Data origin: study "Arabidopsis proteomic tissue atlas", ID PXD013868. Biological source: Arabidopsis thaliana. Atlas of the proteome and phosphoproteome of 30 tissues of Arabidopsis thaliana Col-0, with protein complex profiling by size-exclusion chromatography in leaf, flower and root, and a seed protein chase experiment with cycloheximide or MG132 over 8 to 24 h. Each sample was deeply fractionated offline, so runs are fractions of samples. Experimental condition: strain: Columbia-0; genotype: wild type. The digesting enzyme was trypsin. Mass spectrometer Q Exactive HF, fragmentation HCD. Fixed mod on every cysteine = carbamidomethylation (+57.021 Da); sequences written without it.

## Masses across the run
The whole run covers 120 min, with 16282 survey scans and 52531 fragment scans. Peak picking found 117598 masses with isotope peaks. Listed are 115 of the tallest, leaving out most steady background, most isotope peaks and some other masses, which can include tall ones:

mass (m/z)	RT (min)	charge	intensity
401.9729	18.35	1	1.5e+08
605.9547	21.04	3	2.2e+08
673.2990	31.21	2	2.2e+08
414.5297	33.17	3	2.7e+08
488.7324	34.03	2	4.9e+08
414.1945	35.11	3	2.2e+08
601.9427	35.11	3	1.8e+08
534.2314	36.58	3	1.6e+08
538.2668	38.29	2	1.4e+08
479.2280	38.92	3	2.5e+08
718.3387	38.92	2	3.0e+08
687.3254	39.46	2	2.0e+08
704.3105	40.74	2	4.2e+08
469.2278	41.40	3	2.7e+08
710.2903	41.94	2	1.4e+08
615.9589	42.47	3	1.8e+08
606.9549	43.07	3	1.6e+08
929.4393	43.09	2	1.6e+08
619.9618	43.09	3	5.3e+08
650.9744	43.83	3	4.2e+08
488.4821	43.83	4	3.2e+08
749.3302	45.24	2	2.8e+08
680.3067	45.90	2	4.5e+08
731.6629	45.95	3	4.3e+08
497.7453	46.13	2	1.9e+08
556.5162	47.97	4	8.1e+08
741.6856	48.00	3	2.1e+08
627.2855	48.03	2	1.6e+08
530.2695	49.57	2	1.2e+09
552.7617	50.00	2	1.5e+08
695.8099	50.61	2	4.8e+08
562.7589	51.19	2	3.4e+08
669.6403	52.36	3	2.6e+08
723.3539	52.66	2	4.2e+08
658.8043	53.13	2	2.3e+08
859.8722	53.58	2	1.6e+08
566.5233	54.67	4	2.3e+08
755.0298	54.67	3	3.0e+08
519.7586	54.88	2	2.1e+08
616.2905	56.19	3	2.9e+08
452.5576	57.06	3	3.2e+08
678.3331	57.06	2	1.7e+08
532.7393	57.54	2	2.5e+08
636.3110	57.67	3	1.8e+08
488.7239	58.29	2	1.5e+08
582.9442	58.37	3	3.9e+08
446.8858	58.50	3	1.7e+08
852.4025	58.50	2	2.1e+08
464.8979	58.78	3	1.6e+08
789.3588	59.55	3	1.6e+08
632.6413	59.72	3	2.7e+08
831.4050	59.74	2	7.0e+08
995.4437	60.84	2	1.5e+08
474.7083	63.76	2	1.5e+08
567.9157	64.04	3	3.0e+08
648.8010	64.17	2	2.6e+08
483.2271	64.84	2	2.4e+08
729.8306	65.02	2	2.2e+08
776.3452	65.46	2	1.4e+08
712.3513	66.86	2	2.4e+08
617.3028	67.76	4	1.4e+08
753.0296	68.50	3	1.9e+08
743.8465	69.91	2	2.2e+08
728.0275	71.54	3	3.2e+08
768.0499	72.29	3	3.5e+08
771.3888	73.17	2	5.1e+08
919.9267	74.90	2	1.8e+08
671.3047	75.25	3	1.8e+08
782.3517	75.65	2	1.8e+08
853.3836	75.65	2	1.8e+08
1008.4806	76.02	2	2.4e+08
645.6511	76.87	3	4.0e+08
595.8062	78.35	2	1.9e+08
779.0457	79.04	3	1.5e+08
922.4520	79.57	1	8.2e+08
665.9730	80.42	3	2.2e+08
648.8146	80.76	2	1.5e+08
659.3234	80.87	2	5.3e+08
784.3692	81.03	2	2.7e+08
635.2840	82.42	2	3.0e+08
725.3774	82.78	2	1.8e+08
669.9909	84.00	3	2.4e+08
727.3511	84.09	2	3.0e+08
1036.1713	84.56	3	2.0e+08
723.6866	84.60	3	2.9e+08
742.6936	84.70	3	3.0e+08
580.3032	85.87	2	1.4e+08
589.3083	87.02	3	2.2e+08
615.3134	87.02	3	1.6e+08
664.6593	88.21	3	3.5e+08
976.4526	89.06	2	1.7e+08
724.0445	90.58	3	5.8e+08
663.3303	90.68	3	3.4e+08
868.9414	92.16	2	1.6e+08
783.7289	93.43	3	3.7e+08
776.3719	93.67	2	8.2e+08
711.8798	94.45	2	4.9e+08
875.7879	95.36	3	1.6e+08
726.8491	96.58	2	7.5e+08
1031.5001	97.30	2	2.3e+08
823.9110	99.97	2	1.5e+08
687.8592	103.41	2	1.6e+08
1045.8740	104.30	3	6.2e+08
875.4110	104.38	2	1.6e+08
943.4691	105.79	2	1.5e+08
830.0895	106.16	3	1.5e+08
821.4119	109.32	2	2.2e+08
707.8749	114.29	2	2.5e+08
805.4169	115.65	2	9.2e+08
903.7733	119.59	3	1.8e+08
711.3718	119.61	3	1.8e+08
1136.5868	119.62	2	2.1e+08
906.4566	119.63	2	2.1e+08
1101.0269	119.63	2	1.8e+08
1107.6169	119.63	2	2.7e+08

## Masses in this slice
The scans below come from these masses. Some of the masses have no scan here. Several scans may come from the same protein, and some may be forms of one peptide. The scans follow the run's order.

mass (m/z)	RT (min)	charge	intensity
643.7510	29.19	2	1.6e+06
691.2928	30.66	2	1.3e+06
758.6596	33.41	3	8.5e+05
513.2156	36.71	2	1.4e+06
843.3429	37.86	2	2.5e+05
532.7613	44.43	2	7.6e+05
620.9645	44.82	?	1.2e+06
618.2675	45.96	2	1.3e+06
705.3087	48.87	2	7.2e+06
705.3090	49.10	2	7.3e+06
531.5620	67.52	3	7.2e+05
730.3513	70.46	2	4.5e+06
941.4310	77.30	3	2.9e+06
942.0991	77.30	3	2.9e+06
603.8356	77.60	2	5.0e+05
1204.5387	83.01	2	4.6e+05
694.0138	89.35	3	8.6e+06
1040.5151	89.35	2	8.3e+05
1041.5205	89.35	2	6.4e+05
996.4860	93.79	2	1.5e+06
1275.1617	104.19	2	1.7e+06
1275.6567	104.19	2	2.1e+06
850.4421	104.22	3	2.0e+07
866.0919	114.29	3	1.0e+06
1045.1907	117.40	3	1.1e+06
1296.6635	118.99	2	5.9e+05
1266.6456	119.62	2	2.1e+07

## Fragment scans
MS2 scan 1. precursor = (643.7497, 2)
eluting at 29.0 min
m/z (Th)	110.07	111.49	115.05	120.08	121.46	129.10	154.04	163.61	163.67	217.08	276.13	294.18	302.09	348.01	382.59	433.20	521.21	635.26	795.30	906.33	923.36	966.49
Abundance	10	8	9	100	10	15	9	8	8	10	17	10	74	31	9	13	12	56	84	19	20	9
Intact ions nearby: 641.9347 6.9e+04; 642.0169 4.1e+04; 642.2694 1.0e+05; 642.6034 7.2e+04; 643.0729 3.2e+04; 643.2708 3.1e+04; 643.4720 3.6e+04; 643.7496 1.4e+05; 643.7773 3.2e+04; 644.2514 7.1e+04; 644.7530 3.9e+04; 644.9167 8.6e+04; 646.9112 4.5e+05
Peptide call: ESFQCSDEER (very strong, 99%)
Explained peaks: 433.20 = y3 | 635.26 = y5 | 795.30 = y6 | 923.36 = y7 | 217.08 = b2 | 906.33 = y7-NH3 | 276.13 = internal-FQ | 120.08 = imm F

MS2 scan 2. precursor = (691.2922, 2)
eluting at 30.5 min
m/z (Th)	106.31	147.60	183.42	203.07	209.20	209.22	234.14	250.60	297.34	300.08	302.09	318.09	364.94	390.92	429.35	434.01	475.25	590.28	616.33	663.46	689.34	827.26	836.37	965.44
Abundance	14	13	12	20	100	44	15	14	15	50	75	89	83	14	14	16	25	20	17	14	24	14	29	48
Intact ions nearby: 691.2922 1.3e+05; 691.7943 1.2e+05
Peptide call: DSDVEM(+15.99)VDAEQK (very strong, 99%)
Explained peaks: 475.25 = y4 | 590.28 = y5 | 689.34 = y6 | 836.37 = y7 | 965.44 = y8 | 203.07 = b2 | 318.09 = b3 | 300.08 = b3-H2O

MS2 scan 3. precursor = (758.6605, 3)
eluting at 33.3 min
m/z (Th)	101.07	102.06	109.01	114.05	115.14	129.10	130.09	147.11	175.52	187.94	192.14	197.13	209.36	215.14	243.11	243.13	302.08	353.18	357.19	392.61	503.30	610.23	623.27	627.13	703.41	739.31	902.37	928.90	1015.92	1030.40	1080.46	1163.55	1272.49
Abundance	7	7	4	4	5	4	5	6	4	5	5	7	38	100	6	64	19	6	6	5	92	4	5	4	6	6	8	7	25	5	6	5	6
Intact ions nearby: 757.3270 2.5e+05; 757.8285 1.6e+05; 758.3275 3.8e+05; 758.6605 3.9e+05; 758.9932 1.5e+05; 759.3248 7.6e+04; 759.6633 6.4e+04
Peptide call: IESSSSDDDSSSDEETVPMKK picked at isotope +1 (strong, 90%)
Explained peaks: 147.11 = y1 | 503.30 = y4 | 703.41 = y6 | 1163.55 = y10 | 928.90 = y17++ | 1015.92 = y19++ | 1080.46 = y20++ | 243.13 = b2 | 129.10 = y1-H2O | 130.09 = y1-NH3 | 215.14 = a2 | 197.13 = internal-VP | 357.19 = internal-PMK | 102.06 = imm E

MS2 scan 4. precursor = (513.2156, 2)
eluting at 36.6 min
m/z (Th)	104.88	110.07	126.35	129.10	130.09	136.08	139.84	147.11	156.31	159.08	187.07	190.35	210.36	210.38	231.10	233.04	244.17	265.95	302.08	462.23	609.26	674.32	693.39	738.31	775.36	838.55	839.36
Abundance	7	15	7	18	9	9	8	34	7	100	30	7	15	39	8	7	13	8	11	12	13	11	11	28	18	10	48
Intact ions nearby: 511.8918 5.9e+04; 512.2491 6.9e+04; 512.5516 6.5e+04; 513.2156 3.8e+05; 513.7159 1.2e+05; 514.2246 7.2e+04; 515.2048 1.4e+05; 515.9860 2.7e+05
Peptide call: DATEM(+15.99)WEK (very strong, 99%)
Explained peaks: 147.11 = y1 | 462.23 = y3 | 609.26 = y4 | 738.31 = y5 | 839.36 = y6 | 187.07 = b2 | 129.10 = y1-H2O | 130.09 = y1-NH3 | 674.32 = y5-CH4SO | 775.36 = y6-CH4SO | 159.08 = a2 | 231.10 = internal-TE

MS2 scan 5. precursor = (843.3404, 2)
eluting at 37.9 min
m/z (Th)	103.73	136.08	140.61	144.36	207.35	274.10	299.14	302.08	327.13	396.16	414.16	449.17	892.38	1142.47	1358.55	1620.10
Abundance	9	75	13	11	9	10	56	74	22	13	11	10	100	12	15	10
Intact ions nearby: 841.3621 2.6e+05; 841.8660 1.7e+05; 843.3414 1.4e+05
Peptide call: YYSESYPQGCSDTK picked at isotope +1 (strong, 85%) or anything else (very weak, 15%)
Explained peaks: 892.38 = y8 | 1142.47 = y10 | 1358.55 = y12 | 327.13 = b2 | 414.16 = b3 | 299.14 = a2 | 136.08 = imm Y

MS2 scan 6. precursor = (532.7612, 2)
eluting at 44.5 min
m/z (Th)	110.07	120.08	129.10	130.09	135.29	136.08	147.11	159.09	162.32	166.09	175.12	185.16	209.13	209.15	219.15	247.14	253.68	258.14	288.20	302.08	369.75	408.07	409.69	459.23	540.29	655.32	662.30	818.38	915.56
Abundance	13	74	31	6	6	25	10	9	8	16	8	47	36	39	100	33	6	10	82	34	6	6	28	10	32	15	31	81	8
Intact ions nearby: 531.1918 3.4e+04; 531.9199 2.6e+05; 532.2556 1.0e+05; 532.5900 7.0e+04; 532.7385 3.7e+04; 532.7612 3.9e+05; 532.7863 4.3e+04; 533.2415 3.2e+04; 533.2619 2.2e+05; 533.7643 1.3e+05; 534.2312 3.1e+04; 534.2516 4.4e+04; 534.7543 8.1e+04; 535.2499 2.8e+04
Peptide call: FVYDHDIR (very strong, 99%)
Explained peaks: 175.12 = y1 | 288.20 = y2 | 540.29 = y4 | 655.32 = y5 | 818.38 = y6 | 409.69 = y6++ | 459.23 = y7++ | 247.14 = b2 | 662.30 = b5 | 219.15 = a2 | 110.07 = imm H | 120.08 = imm F | 136.08 = imm Y

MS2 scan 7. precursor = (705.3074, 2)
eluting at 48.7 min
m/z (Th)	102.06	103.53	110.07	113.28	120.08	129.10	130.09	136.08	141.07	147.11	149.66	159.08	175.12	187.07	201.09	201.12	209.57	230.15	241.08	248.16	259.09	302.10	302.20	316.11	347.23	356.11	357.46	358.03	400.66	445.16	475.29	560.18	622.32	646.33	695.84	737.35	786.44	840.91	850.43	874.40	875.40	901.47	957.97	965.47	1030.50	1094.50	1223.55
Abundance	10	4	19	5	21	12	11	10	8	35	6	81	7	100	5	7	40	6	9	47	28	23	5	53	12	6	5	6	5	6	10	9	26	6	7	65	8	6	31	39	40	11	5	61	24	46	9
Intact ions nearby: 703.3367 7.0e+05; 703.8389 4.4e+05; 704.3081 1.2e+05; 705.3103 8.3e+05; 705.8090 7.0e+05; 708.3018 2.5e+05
Peptide call: DAEEDLDM(+15.99)QVTK (very strong, 99%)
Explained peaks: 147.11 = y1 | 248.16 = y2 | 347.23 = y3 | 475.29 = y4 | 622.32 = y5 | 737.35 = y6 | 850.43 = y7 | 965.47 = y8 | 1094.50 = y9 | 1223.55 = y10 | 187.07 = b2 | 316.11 = b3 | 445.16 = b4 | 560.18 = b5 | 129.10 = y1-H2O | 130.09 = y1-NH3 | 230.15 = y2-H2O | 786.44 = y7-CH4SO | 901.47 = y8-CH4SO | 159.08 = a2 | 201.09 = internal-AE | 201.12 = internal-VT | 241.08 = internal-EE-H2O | 259.09 = internal-EE | 102.06 = imm E

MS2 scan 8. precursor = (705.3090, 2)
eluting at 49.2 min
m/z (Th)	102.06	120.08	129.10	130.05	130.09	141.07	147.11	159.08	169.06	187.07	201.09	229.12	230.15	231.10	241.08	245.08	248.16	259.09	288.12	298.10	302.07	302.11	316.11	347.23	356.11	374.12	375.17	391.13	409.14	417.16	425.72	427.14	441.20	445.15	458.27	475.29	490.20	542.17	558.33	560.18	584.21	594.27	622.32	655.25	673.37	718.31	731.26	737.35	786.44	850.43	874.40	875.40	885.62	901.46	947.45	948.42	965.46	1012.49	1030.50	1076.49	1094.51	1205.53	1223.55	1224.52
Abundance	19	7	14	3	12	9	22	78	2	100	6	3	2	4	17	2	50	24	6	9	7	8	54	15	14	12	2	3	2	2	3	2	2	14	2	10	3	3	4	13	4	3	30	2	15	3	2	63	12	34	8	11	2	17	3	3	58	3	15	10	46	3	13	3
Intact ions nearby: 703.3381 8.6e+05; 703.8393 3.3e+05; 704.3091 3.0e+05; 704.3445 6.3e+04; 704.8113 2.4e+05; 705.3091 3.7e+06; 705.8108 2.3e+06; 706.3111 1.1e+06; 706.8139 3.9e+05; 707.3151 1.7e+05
The same precursor as scan 7. The peaks in common include that scan's y3, y4, y5, y6, y7, y8, y9 and y10.
Peptide call: DAEEDLDM(+15.99)QVTK (very strong, 99%)
Explained peaks: 147.11 = y1 | 248.16 = y2 | 347.23 = y3 | 475.29 = y4 | 622.32 = y5 | 737.35 = y6 | 850.43 = y7 | 425.72 = y7++ | 965.46 = y8 | 1094.51 = y9 | 1223.55 = y10 | 187.07 = b2 | 316.11 = b3 | 445.15 = b4 | 560.18 = b5 | 129.10 = y1-H2O | 130.09 = y1-NH3 | 230.15 = y2-H2O | 458.27 = y4-NH3 | 558.33 = y5-CH4SO | 901.46 = y8-CH4SO | 947.45 = y8-H2O | 948.42 = y8-NH3 | 1030.50 = y9-CH4SO | 1076.49 = y9-H2O | 1205.53 = y10-H2O | 169.06 = b2-H2O | 298.10 = b3-H2O | 427.14 = b4-H2O | 542.17 = b5-H2O | 159.08 = a2 | 288.12 = a3 | 417.16 = a4 | 201.09 = internal-AE | 229.12 = internal-DL | 231.10 = internal-EE-CO | 241.08 = internal-EE-H2O | 245.08 = internal-ED | 259.09 = internal-EE | 356.11 = internal-EED-H2O | 374.12 = internal-EED | 391.13 = internal-DM(+15.99)Q | 490.20 = internal-DM(+15.99)QV | 102.06 = imm E

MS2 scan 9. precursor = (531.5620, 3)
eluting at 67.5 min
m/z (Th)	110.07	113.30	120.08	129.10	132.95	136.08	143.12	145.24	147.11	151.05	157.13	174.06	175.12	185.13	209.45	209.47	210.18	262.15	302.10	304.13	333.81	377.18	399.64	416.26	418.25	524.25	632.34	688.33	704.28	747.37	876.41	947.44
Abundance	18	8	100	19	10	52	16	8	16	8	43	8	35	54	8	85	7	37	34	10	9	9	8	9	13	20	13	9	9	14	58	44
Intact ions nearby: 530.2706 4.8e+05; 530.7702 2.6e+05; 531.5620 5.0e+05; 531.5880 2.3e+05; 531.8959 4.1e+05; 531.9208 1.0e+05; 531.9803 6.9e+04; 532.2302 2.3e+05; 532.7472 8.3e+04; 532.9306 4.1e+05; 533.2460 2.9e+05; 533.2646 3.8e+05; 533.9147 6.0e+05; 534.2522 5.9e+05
Peptide call: not identified

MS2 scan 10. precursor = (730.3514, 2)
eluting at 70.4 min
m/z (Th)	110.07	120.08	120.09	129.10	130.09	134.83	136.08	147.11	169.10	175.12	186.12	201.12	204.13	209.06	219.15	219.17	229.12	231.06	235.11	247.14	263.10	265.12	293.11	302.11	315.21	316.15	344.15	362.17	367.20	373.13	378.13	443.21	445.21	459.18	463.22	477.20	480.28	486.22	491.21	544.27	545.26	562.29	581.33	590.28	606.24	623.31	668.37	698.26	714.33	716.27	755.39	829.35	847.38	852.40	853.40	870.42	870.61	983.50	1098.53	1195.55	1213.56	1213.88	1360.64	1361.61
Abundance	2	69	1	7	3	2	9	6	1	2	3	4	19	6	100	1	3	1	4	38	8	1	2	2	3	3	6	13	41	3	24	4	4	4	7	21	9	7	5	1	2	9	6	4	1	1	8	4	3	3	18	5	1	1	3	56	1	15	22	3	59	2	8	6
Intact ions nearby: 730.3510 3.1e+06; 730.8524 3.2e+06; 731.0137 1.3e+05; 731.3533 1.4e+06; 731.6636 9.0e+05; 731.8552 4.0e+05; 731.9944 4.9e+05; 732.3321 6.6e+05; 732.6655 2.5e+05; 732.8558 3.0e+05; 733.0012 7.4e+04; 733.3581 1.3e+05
Peptide call: VFDDIDSSTIYGK (very strong, 99%)
Explained peaks: 147.11 = y1 | 204.13 = y2 | 367.20 = y3 | 480.28 = y4 | 581.33 = y5 | 668.37 = y6 | 755.39 = y7 | 870.42 = y8 | 983.50 = y9 | 1098.53 = y10 | 1213.56 = y11 | 1360.64 = y12 | 247.14 = b2 | 362.17 = b3 | 477.20 = b4 | 590.28 = b5 | 129.10 = y1-H2O | 130.09 = y1-NH3 | 186.12 = y2-H2O | 853.40 = y8-NH3 | 1195.55 = y11-H2O | 219.15 = a2 | 562.29 = a5 | 201.12 = internal-DI-CO | 229.12 = internal-DI | 231.06 = internal-DD | 235.11 = internal-FD-CO | 263.10 = internal-FD | 316.15 = internal-IDS | 344.15 = internal-DDI | 378.13 = internal-FDD | 491.21 = internal-FDDI | 120.08 = imm F | 136.08 = imm Y

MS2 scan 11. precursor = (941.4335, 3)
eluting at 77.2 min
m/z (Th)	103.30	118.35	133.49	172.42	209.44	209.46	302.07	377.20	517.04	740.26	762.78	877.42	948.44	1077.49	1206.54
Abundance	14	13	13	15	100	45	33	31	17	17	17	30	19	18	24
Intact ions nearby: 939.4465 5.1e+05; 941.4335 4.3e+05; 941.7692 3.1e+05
Peptide call: KQGGDGNEEVSETITAEEAAEQATAMR (weak, 60%) or anything else (weak, 40%)
Explained peaks: 377.20 = y3 | 877.42 = y8 | 1077.49 = y10 | 1206.54 = y11

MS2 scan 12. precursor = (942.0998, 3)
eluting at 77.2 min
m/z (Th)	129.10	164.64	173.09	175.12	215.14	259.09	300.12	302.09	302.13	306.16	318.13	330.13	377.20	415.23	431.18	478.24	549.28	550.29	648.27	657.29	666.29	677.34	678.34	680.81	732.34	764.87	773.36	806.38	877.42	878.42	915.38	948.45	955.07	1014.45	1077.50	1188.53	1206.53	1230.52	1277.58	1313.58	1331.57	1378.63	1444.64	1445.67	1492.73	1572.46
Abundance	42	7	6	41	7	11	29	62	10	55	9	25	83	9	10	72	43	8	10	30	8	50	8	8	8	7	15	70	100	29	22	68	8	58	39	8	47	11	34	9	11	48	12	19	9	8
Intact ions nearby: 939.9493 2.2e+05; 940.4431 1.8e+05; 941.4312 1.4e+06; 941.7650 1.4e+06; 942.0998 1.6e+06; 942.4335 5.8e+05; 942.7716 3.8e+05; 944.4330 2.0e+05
Peptide call: KQGGDGNEEVSETITAEEAAEQATAMR picked at isotope +2 (very strong, 99%)
Explained peaks: 175.12 = y1 | 306.16 = y2 | 377.20 = y3 | 478.24 = y4 | 549.28 = y5 | 677.34 = y6 | 806.38 = y7 | 877.42 = y8 | 948.45 = y9 | 1077.50 = y10 | 1206.53 = y11 | 1277.58 = y12 | 1378.63 = y13 | 657.29 = b7 | 915.38 = b9 | 1014.45 = b10 | 1230.52 = b12 | 1331.57 = b13 | 666.29 = b13++ | 1444.64 = b14 | 773.36 = b15++ | 1188.53 = y11-H2O | 680.81 = y13-H2O++ | 173.09 = internal-TA | 215.14 = internal-TI | 259.09 = internal-EE | 300.12 = internal-SET-H2O | 318.13 = internal-SET | 330.13 = internal-AEE | 431.18 = internal-TAEE

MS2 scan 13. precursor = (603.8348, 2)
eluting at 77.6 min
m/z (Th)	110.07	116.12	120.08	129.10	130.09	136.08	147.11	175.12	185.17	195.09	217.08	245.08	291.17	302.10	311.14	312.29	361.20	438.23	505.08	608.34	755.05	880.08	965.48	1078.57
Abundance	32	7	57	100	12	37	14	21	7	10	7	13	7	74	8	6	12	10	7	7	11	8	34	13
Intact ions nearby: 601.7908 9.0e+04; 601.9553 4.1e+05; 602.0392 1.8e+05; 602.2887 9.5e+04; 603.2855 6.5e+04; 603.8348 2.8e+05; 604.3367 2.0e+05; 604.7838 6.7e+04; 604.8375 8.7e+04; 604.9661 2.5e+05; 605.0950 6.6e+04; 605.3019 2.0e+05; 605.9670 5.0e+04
Peptide call: KLNGWGIFGSK (very strong, 99%)
Explained peaks: 147.11 = y1 | 291.17 = y3 | 438.23 = y4 | 608.34 = y6 | 965.48 = y9 | 1078.57 = y10 | 129.10 = y1-H2O | 130.09 = y1-NH3 | 120.08 = imm F

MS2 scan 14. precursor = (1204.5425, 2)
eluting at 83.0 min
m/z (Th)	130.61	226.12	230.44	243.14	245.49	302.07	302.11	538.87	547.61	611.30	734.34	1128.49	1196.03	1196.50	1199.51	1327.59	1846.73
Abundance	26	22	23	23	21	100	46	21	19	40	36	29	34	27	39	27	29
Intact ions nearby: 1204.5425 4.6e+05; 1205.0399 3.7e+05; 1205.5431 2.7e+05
Peptide call: YGVNKGDEAFQAEICDIYCR (strong, 90%)
Explained peaks: 611.30 = y4 | 1128.49 = y8 | 1199.51 = y9 | 1327.59 = y10 | 734.34 = b7 | 1196.03 = precursor-NH3++

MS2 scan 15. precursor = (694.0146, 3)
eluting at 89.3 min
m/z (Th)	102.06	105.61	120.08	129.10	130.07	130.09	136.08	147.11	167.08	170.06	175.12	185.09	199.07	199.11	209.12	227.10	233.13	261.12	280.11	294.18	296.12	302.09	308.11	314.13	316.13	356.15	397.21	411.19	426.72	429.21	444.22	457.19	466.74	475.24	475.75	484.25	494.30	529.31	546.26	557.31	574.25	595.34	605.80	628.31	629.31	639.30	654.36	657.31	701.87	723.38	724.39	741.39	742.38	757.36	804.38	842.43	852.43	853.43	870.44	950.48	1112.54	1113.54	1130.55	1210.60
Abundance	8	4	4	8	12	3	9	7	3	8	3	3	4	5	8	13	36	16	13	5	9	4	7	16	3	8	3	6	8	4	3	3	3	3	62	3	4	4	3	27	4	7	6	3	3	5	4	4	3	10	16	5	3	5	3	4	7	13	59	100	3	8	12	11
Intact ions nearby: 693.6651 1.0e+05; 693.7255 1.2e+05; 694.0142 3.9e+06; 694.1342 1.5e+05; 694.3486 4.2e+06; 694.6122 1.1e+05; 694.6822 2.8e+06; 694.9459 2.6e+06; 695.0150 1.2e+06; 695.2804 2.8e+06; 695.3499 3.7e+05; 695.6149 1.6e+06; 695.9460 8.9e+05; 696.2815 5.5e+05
Peptide call: KWEIPSEPYPEETSLFK (very strong, 99%)
Explained peaks: 147.11 = y1 | 294.18 = y2 | 494.30 = y4 | 595.34 = y5 | 724.39 = y6 | 853.43 = y7 | 950.48 = y8 | 475.75 = y8++ | 1113.54 = y9 | 1210.60 = y10 | 605.80 = y10++ | 444.22 = b3 | 557.31 = b4 | 654.36 = b5 | 741.39 = b6 | 870.44 = b7 | 484.25 = b8++ | 1130.55 = b9 | 129.10 = y1-H2O | 130.09 = y1-NH3 | 466.74 = y8-H2O++ | 723.38 = b6-H2O | 852.43 = b7-H2O | 426.72 = b7-H2O++ | 475.24 = b8-H2O++ | 1112.54 = b9-H2O | 529.31 = a4 | 167.08 = internal-PS-H2O | 185.09 = internal-PS | 199.11 = internal-EP-CO | 227.10 = internal-EP | 233.13 = internal-PY-CO | 261.12 = internal-PY | 296.12 = internal-PSE-H2O | 314.13 = internal-PSE | 316.13 = internal-WE | 356.15 = internal-PEE | 411.19 = internal-PSEP | 429.21 = internal-WEI | 457.19 = internal-PEET | 574.25 = internal-PSEPY | 657.31 = internal-PEETSL | 102.06 = imm E | 120.08 = imm F | 136.08 = imm Y

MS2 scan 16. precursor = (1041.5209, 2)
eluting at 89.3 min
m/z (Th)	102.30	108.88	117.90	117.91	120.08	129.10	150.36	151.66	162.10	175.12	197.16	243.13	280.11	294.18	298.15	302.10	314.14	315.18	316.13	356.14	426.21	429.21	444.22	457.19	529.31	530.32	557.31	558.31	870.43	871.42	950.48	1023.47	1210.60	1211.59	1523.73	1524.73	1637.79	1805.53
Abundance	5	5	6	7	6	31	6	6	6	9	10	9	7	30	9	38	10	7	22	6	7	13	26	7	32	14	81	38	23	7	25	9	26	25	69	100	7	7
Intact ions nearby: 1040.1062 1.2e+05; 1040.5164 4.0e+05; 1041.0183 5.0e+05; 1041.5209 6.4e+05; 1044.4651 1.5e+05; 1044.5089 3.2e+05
Peptide call: KWEIPSEPYPEETSLFK picked at isotope +2 (strong, 90%)
Explained peaks: 294.18 = y2 | 950.48 = y8 | 1210.60 = y10 | 1523.73 = y13 | 315.18 = b2 | 444.22 = b3 | 557.31 = b4 | 870.43 = b7 | 129.10 = y1-H2O | 298.15 = b2-NH3 | 426.21 = b3-H2O | 529.31 = a4 | 243.13 = internal-EI | 314.14 = internal-PSE | 316.13 = internal-WE | 356.14 = internal-PEE | 429.21 = internal-WEI | 457.19 = internal-PEET | 120.08 = imm F | 1524.73 = y13 isotope

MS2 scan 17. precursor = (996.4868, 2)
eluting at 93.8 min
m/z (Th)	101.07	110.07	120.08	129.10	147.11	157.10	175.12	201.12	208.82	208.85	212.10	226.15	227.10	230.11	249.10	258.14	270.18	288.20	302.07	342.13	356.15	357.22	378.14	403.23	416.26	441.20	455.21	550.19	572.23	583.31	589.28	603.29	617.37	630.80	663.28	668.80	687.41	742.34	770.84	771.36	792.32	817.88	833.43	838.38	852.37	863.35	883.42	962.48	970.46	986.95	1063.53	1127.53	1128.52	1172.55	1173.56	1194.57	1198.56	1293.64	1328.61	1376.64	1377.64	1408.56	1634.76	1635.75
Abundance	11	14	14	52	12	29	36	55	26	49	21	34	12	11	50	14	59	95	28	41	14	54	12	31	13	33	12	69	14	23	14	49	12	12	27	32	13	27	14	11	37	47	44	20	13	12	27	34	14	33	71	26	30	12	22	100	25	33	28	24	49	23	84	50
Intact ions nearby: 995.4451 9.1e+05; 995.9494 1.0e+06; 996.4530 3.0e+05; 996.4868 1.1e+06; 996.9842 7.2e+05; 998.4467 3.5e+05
Peptide call: GVLSPDEVMTESETIDLR picked at isotope +1 (very strong, 99%)
Explained peaks: 175.12 = y1 | 288.20 = y2 | 403.23 = y3 | 617.37 = y5 | 833.43 = y7 | 962.48 = y8 | 1063.53 = y9 | 1194.57 = y10 | 1293.64 = y11 | 1634.76 = y14 | 817.88 = y14++ | 157.10 = b2 | 270.18 = b3 | 357.22 = b4 | 589.28 = y10-NH3++ | 129.10 = a2 | 342.13 = internal-PDE | 441.20 = internal-PDEV

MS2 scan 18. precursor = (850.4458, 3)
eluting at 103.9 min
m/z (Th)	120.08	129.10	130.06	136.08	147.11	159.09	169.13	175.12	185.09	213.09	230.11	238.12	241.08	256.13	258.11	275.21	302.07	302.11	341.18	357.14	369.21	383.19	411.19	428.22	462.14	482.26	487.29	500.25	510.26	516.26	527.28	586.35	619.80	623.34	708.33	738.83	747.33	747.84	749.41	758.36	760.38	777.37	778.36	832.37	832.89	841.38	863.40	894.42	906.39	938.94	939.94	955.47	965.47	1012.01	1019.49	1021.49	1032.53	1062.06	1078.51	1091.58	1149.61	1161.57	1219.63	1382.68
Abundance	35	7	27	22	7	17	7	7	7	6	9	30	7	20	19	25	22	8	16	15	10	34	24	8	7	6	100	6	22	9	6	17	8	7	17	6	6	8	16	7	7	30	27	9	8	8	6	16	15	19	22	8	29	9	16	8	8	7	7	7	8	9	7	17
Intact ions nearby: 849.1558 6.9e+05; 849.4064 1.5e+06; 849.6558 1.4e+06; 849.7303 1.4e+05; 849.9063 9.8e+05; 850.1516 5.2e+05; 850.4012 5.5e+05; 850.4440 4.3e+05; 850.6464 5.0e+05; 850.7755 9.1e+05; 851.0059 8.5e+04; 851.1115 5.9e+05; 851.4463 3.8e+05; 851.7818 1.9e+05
Peptide call: QEGLVLLADEVYQENVYVPDKK (very strong, 99%)
Explained peaks: 147.11 = y1 | 275.21 = y2 | 487.29 = y4 | 586.35 = y5 | 749.41 = y6 | 1091.58 = y9 | 1219.63 = y10 | 1382.68 = y11 | 863.40 = y14++ | 955.47 = y16++ | 1012.01 = y17++ | 258.11 = b2 | 428.22 = b4 | 527.28 = b5 | 129.10 = y1-H2O | 241.08 = b2-NH3 | 411.19 = b4-NH3 | 510.26 = b5-NH3 | 623.34 = b6-NH3 | 1149.61 = b11-H2O | 230.11 = a2 | 341.18 = internal-PDK | 136.08 = imm Y

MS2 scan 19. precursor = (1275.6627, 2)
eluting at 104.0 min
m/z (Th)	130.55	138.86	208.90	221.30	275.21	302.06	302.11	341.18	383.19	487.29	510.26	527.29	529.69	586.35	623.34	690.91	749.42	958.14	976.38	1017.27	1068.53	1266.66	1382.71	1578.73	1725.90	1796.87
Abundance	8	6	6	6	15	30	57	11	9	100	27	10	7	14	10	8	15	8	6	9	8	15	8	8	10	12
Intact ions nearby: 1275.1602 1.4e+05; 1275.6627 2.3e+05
Peptide call: QEGLVLLADEVYQENVYVPDKK picked at isotope +1 (strong, 90%)
Explained peaks: 275.21 = y2 | 487.29 = y4 | 586.35 = y5 | 749.42 = y6 | 1382.71 = y11 | 1796.87 = y15 | 527.29 = b5 | 510.26 = b5-NH3 | 623.34 = b6-NH3 | 1266.66 = precursor-NH3++ | 341.18 = internal-PDK

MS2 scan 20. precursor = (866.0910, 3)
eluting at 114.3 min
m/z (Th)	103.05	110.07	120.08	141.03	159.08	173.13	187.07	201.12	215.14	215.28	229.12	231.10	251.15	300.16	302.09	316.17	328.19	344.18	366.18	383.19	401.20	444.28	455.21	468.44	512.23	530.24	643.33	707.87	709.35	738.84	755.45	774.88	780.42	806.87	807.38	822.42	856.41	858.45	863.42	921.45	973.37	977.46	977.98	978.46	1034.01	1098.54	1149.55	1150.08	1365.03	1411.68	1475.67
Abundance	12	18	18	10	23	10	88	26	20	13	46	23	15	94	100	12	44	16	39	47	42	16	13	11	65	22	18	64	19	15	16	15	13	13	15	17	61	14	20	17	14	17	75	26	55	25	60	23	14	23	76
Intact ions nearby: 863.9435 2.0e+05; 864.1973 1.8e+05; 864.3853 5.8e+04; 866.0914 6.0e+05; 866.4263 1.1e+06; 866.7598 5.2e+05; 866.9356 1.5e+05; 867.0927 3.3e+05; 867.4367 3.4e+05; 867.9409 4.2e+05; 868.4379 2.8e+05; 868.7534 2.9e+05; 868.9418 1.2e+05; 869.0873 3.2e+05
Peptide call: DALTEIIDIHPEM(+15.99)FVFSSTTGTR (strong, 90%)
Explained peaks: 709.35 = y7 | 856.41 = y8 | 1475.67 = y13 | 806.87 = y14++ | 863.42 = y15++ | 977.46 = y17++ | 1034.01 = y18++ | 1098.54 = y19++ | 187.07 = b2 | 300.16 = b3 | 401.20 = b4 | 530.24 = b5 | 643.33 = b6 | 1411.68 = y13-CH4SO | 383.19 = b4-H2O | 512.23 = b5-H2O | 738.84 = b13-H2O++ | 159.08 = a2 | 201.12 = internal-ID-CO | 215.14 = internal-LT | 229.12 = internal-ID | 231.10 = internal-TE | 251.15 = internal-IH | 344.18 = internal-LTE | 110.07 = imm H | 120.08 = imm F | 807.38 = y14++ isotope

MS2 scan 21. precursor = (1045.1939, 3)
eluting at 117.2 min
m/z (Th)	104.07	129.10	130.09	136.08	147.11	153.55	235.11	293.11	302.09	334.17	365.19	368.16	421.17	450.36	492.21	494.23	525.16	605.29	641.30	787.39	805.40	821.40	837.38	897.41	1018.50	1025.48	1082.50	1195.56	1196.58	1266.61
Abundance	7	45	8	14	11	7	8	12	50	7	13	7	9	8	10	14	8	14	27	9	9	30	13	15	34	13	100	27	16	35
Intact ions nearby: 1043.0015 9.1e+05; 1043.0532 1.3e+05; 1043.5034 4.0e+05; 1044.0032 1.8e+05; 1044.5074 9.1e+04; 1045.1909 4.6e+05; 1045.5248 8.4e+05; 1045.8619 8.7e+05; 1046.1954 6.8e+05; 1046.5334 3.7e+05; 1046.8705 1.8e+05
Peptide call: YEQALSIKPDFYEGLLALGQQQFEM(+15.99)AK (very strong, 99%)
Explained peaks: 147.11 = y1 | 365.19 = y3 | 494.23 = y4 | 641.30 = y5 | 897.41 = y7 | 1025.48 = y8 | 1082.50 = y9 | 1195.56 = y10 | 1266.61 = y11 | 293.11 = b2 | 421.17 = b3 | 492.21 = b4 | 605.29 = b5 | 805.40 = b7 | 821.40 = b14++ | 129.10 = y1-H2O | 130.09 = y1-NH3 | 1018.50 = y9-CH4SO | 787.39 = b7-H2O | 136.08 = imm Y

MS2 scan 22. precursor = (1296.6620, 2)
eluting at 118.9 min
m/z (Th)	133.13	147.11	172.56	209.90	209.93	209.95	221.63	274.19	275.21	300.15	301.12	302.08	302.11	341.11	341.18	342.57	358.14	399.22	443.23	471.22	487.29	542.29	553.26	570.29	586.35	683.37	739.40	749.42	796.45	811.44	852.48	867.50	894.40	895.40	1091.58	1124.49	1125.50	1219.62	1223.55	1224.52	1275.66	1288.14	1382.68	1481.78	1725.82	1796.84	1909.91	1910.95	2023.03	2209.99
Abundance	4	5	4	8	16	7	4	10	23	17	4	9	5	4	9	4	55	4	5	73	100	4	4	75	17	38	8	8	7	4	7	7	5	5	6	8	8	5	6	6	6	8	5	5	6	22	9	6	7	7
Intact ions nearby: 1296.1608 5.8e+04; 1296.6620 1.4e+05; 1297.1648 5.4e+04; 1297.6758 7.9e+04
Against scan 18, the neutral mass is about 42.99 Da heavier. The peaks in common include scan 18's y1, y2, y4, y5, y6, y9, y10 and y11. Moved by the same mass: that scan's b4 to 471.22, b5 to 570.29.
Peptide call: (+43.01)-QEGLVLLADEVYQENVYVPDKK (strong, 90%)
Explained peaks: 147.11 = y1 | 275.21 = y2 | 487.29 = y4 | 586.35 = y5 | 749.42 = y6 | 1091.58 = y9 | 1219.62 = y10 | 1382.68 = y11 | 1481.78 = y12 | 1725.82 = y14 | 1796.84 = y15 | 2023.03 = y17 | 301.12 = b2 | 358.14 = b3 | 471.22 = b4 | 570.29 = b5 | 683.37 = b6 | 796.45 = b7 | 867.50 = b8 | 341.11 = b3-NH3 | 553.26 = b5-NH3 | 443.23 = a4 | 542.29 = a5 | 1288.14 = precursor-NH3++ | 300.15 = internal-EGL | 341.18 = internal-PDK | 399.22 = internal-EGLV

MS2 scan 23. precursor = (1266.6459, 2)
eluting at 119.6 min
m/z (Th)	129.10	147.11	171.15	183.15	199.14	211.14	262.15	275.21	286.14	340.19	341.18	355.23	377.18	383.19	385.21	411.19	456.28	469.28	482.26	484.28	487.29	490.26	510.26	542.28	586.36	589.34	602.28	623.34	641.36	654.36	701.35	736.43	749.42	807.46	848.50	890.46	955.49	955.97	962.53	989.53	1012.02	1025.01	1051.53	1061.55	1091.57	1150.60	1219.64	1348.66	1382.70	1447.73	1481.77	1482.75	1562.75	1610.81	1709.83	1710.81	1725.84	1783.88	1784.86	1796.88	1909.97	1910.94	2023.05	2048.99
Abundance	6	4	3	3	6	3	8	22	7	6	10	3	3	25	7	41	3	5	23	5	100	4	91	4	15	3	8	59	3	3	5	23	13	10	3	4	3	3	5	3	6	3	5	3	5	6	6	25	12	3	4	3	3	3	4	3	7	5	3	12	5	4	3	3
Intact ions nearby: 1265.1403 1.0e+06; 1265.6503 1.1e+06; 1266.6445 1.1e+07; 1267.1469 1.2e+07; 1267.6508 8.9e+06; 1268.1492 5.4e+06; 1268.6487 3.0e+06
Compared with scan 18, the neutral mass is about 17.04 Da lighter. Recurring here: that scan's y4, y5, y6, y9, y10, y11, y16++ and y17++. Shifted by that mass: that scan's b4 to 411.19, b5 to 510.26.
Peptide call: (-17.03)-QEGLVLLADEVYQENVYVPDKK (very strong, 99%)
Explained peaks: 147.11 = y1 | 275.21 = y2 | 487.29 = y4 | 586.36 = y5 | 749.42 = y6 | 848.50 = y7 | 962.53 = y8 | 1091.57 = y9 | 1219.64 = y10 | 1382.70 = y11 | 1481.77 = y12 | 1610.81 = y13 | 1725.84 = y14 | 1796.88 = y15 | 1909.97 = y16 | 955.49 = y16++ | 2023.05 = y17 | 1012.02 = y17++ | 1061.55 = y18++ | 411.19 = b4 | 510.26 = b5 | 623.34 = b6 | 736.43 = b7 | 807.46 = b8 | 1051.53 = b10 | 1150.60 = b11 | 1783.88 = b16 | 129.10 = y1-H2O | 469.28 = y4-H2O | 383.19 = a4 | 482.26 = a5 | 341.18 = internal-PDK

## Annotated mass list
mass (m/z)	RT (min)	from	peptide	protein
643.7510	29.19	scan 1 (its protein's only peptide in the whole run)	ESFQCSDEER	At3g19440 (rests on one peptide)
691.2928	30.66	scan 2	DSDVEM(+15.99)VDAEQK	NUCL2
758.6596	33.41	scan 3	IESSSSDDDSSSDEETVPMKK picked at isotope +1	NUCL2
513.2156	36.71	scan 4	DATEM(+15.99)WEK	CLMP1
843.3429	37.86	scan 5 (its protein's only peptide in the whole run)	YYSESYPQGCSDTK picked at isotope +1	hypothetical protein (A0A7G2ETH0) (rests on one peptide)
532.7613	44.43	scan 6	FVYDHDIR	CLMP1
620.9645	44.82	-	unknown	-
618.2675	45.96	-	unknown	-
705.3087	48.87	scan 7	DAEEDLDM(+15.99)QVTK	NUCL2
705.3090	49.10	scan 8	DAEEDLDM(+15.99)QVTK	NUCL2
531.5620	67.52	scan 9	unknown	-
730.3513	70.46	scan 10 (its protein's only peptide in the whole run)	VFDDIDSSTIYGK	hypothetical protein (A0A7G2ETH0) (rests on one peptide)
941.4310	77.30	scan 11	KQGGDGNEEVSETITAEEAAEQATAMR (uncertain)	CLMP1, if the peptide is right
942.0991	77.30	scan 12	KQGGDGNEEVSETITAEEAAEQATAMR picked at isotope +2	CLMP1
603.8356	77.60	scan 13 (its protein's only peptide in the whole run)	KLNGWGIFGSK	ASNAP2 (rests on one peptide)
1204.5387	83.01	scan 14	YGVNKGDEAFQAEICDIYCR	TIC110
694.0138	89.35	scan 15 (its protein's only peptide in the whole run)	KWEIPSEPYPEETSLFK	AMY3 (rests on one peptide)
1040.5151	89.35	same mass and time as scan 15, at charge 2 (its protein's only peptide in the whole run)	KWEIPSEPYPEETSLFK	AMY3 (rests on one peptide)
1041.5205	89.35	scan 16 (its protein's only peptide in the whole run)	KWEIPSEPYPEETSLFK picked at isotope +2	AMY3 (rests on one peptide)
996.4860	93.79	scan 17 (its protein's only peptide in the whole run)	GVLSPDEVMTESETIDLR picked at isotope +1	Uncharacterized protein At4g38980 (Q9SVJ5) (rests on one peptide)
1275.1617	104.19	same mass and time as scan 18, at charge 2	QEGLVLLADEVYQENVYVPDKK	ALAAT1 (or a close relative)
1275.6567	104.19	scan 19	QEGLVLLADEVYQENVYVPDKK picked at isotope +1	ALAAT1 (or a close relative)
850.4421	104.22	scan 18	QEGLVLLADEVYQENVYVPDKK	ALAAT1 (or a close relative)
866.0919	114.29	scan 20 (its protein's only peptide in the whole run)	DALTEIIDIHPEM(+15.99)FVFSSTTGTR	Uncharacterized protein At4g38980 (Q9SVJ5) (rests on one peptide)
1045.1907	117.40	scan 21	YEQALSIKPDFYEGLLALGQQQFEM(+15.99)AK	CLMP1
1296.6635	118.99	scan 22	(+43.01)-QEGLVLLADEVYQENVYVPDKK	ALAAT1 (or a close relative)
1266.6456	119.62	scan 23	(-17.03)-QEGLVLLADEVYQENVYVPDKK	ALAAT1 (or a close relative)

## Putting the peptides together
- Scans 2, 3, 7 and 8: 3 peptides of Nucleolin 2 (NUCL2, Q1PEP5). These scans cover residues 28-39, 178-198 and 355-366 of its 636 residues.
- Scans 4, 6, 12 and 21: 4 peptides of Protein CLMP1 (CLMP1, O48802). These scans cover residues 295-302, 560-586, 620-627 and 653-679 of its 751 residues. Scan 11 may belong here too.
- Scans 5 and 10: 2 peptides of hypothetical protein (AT9943_LOCUS13890, A0A7G2ETH0). These scans cover residues 357-370 and 740-752 of its 1094 residues.
- Scans 17 and 20: 2 peptides of Uncharacterized protein At4g38980 (At4g38980, Q9SVJ5). These scans cover residues 49-89 of its 280 residues.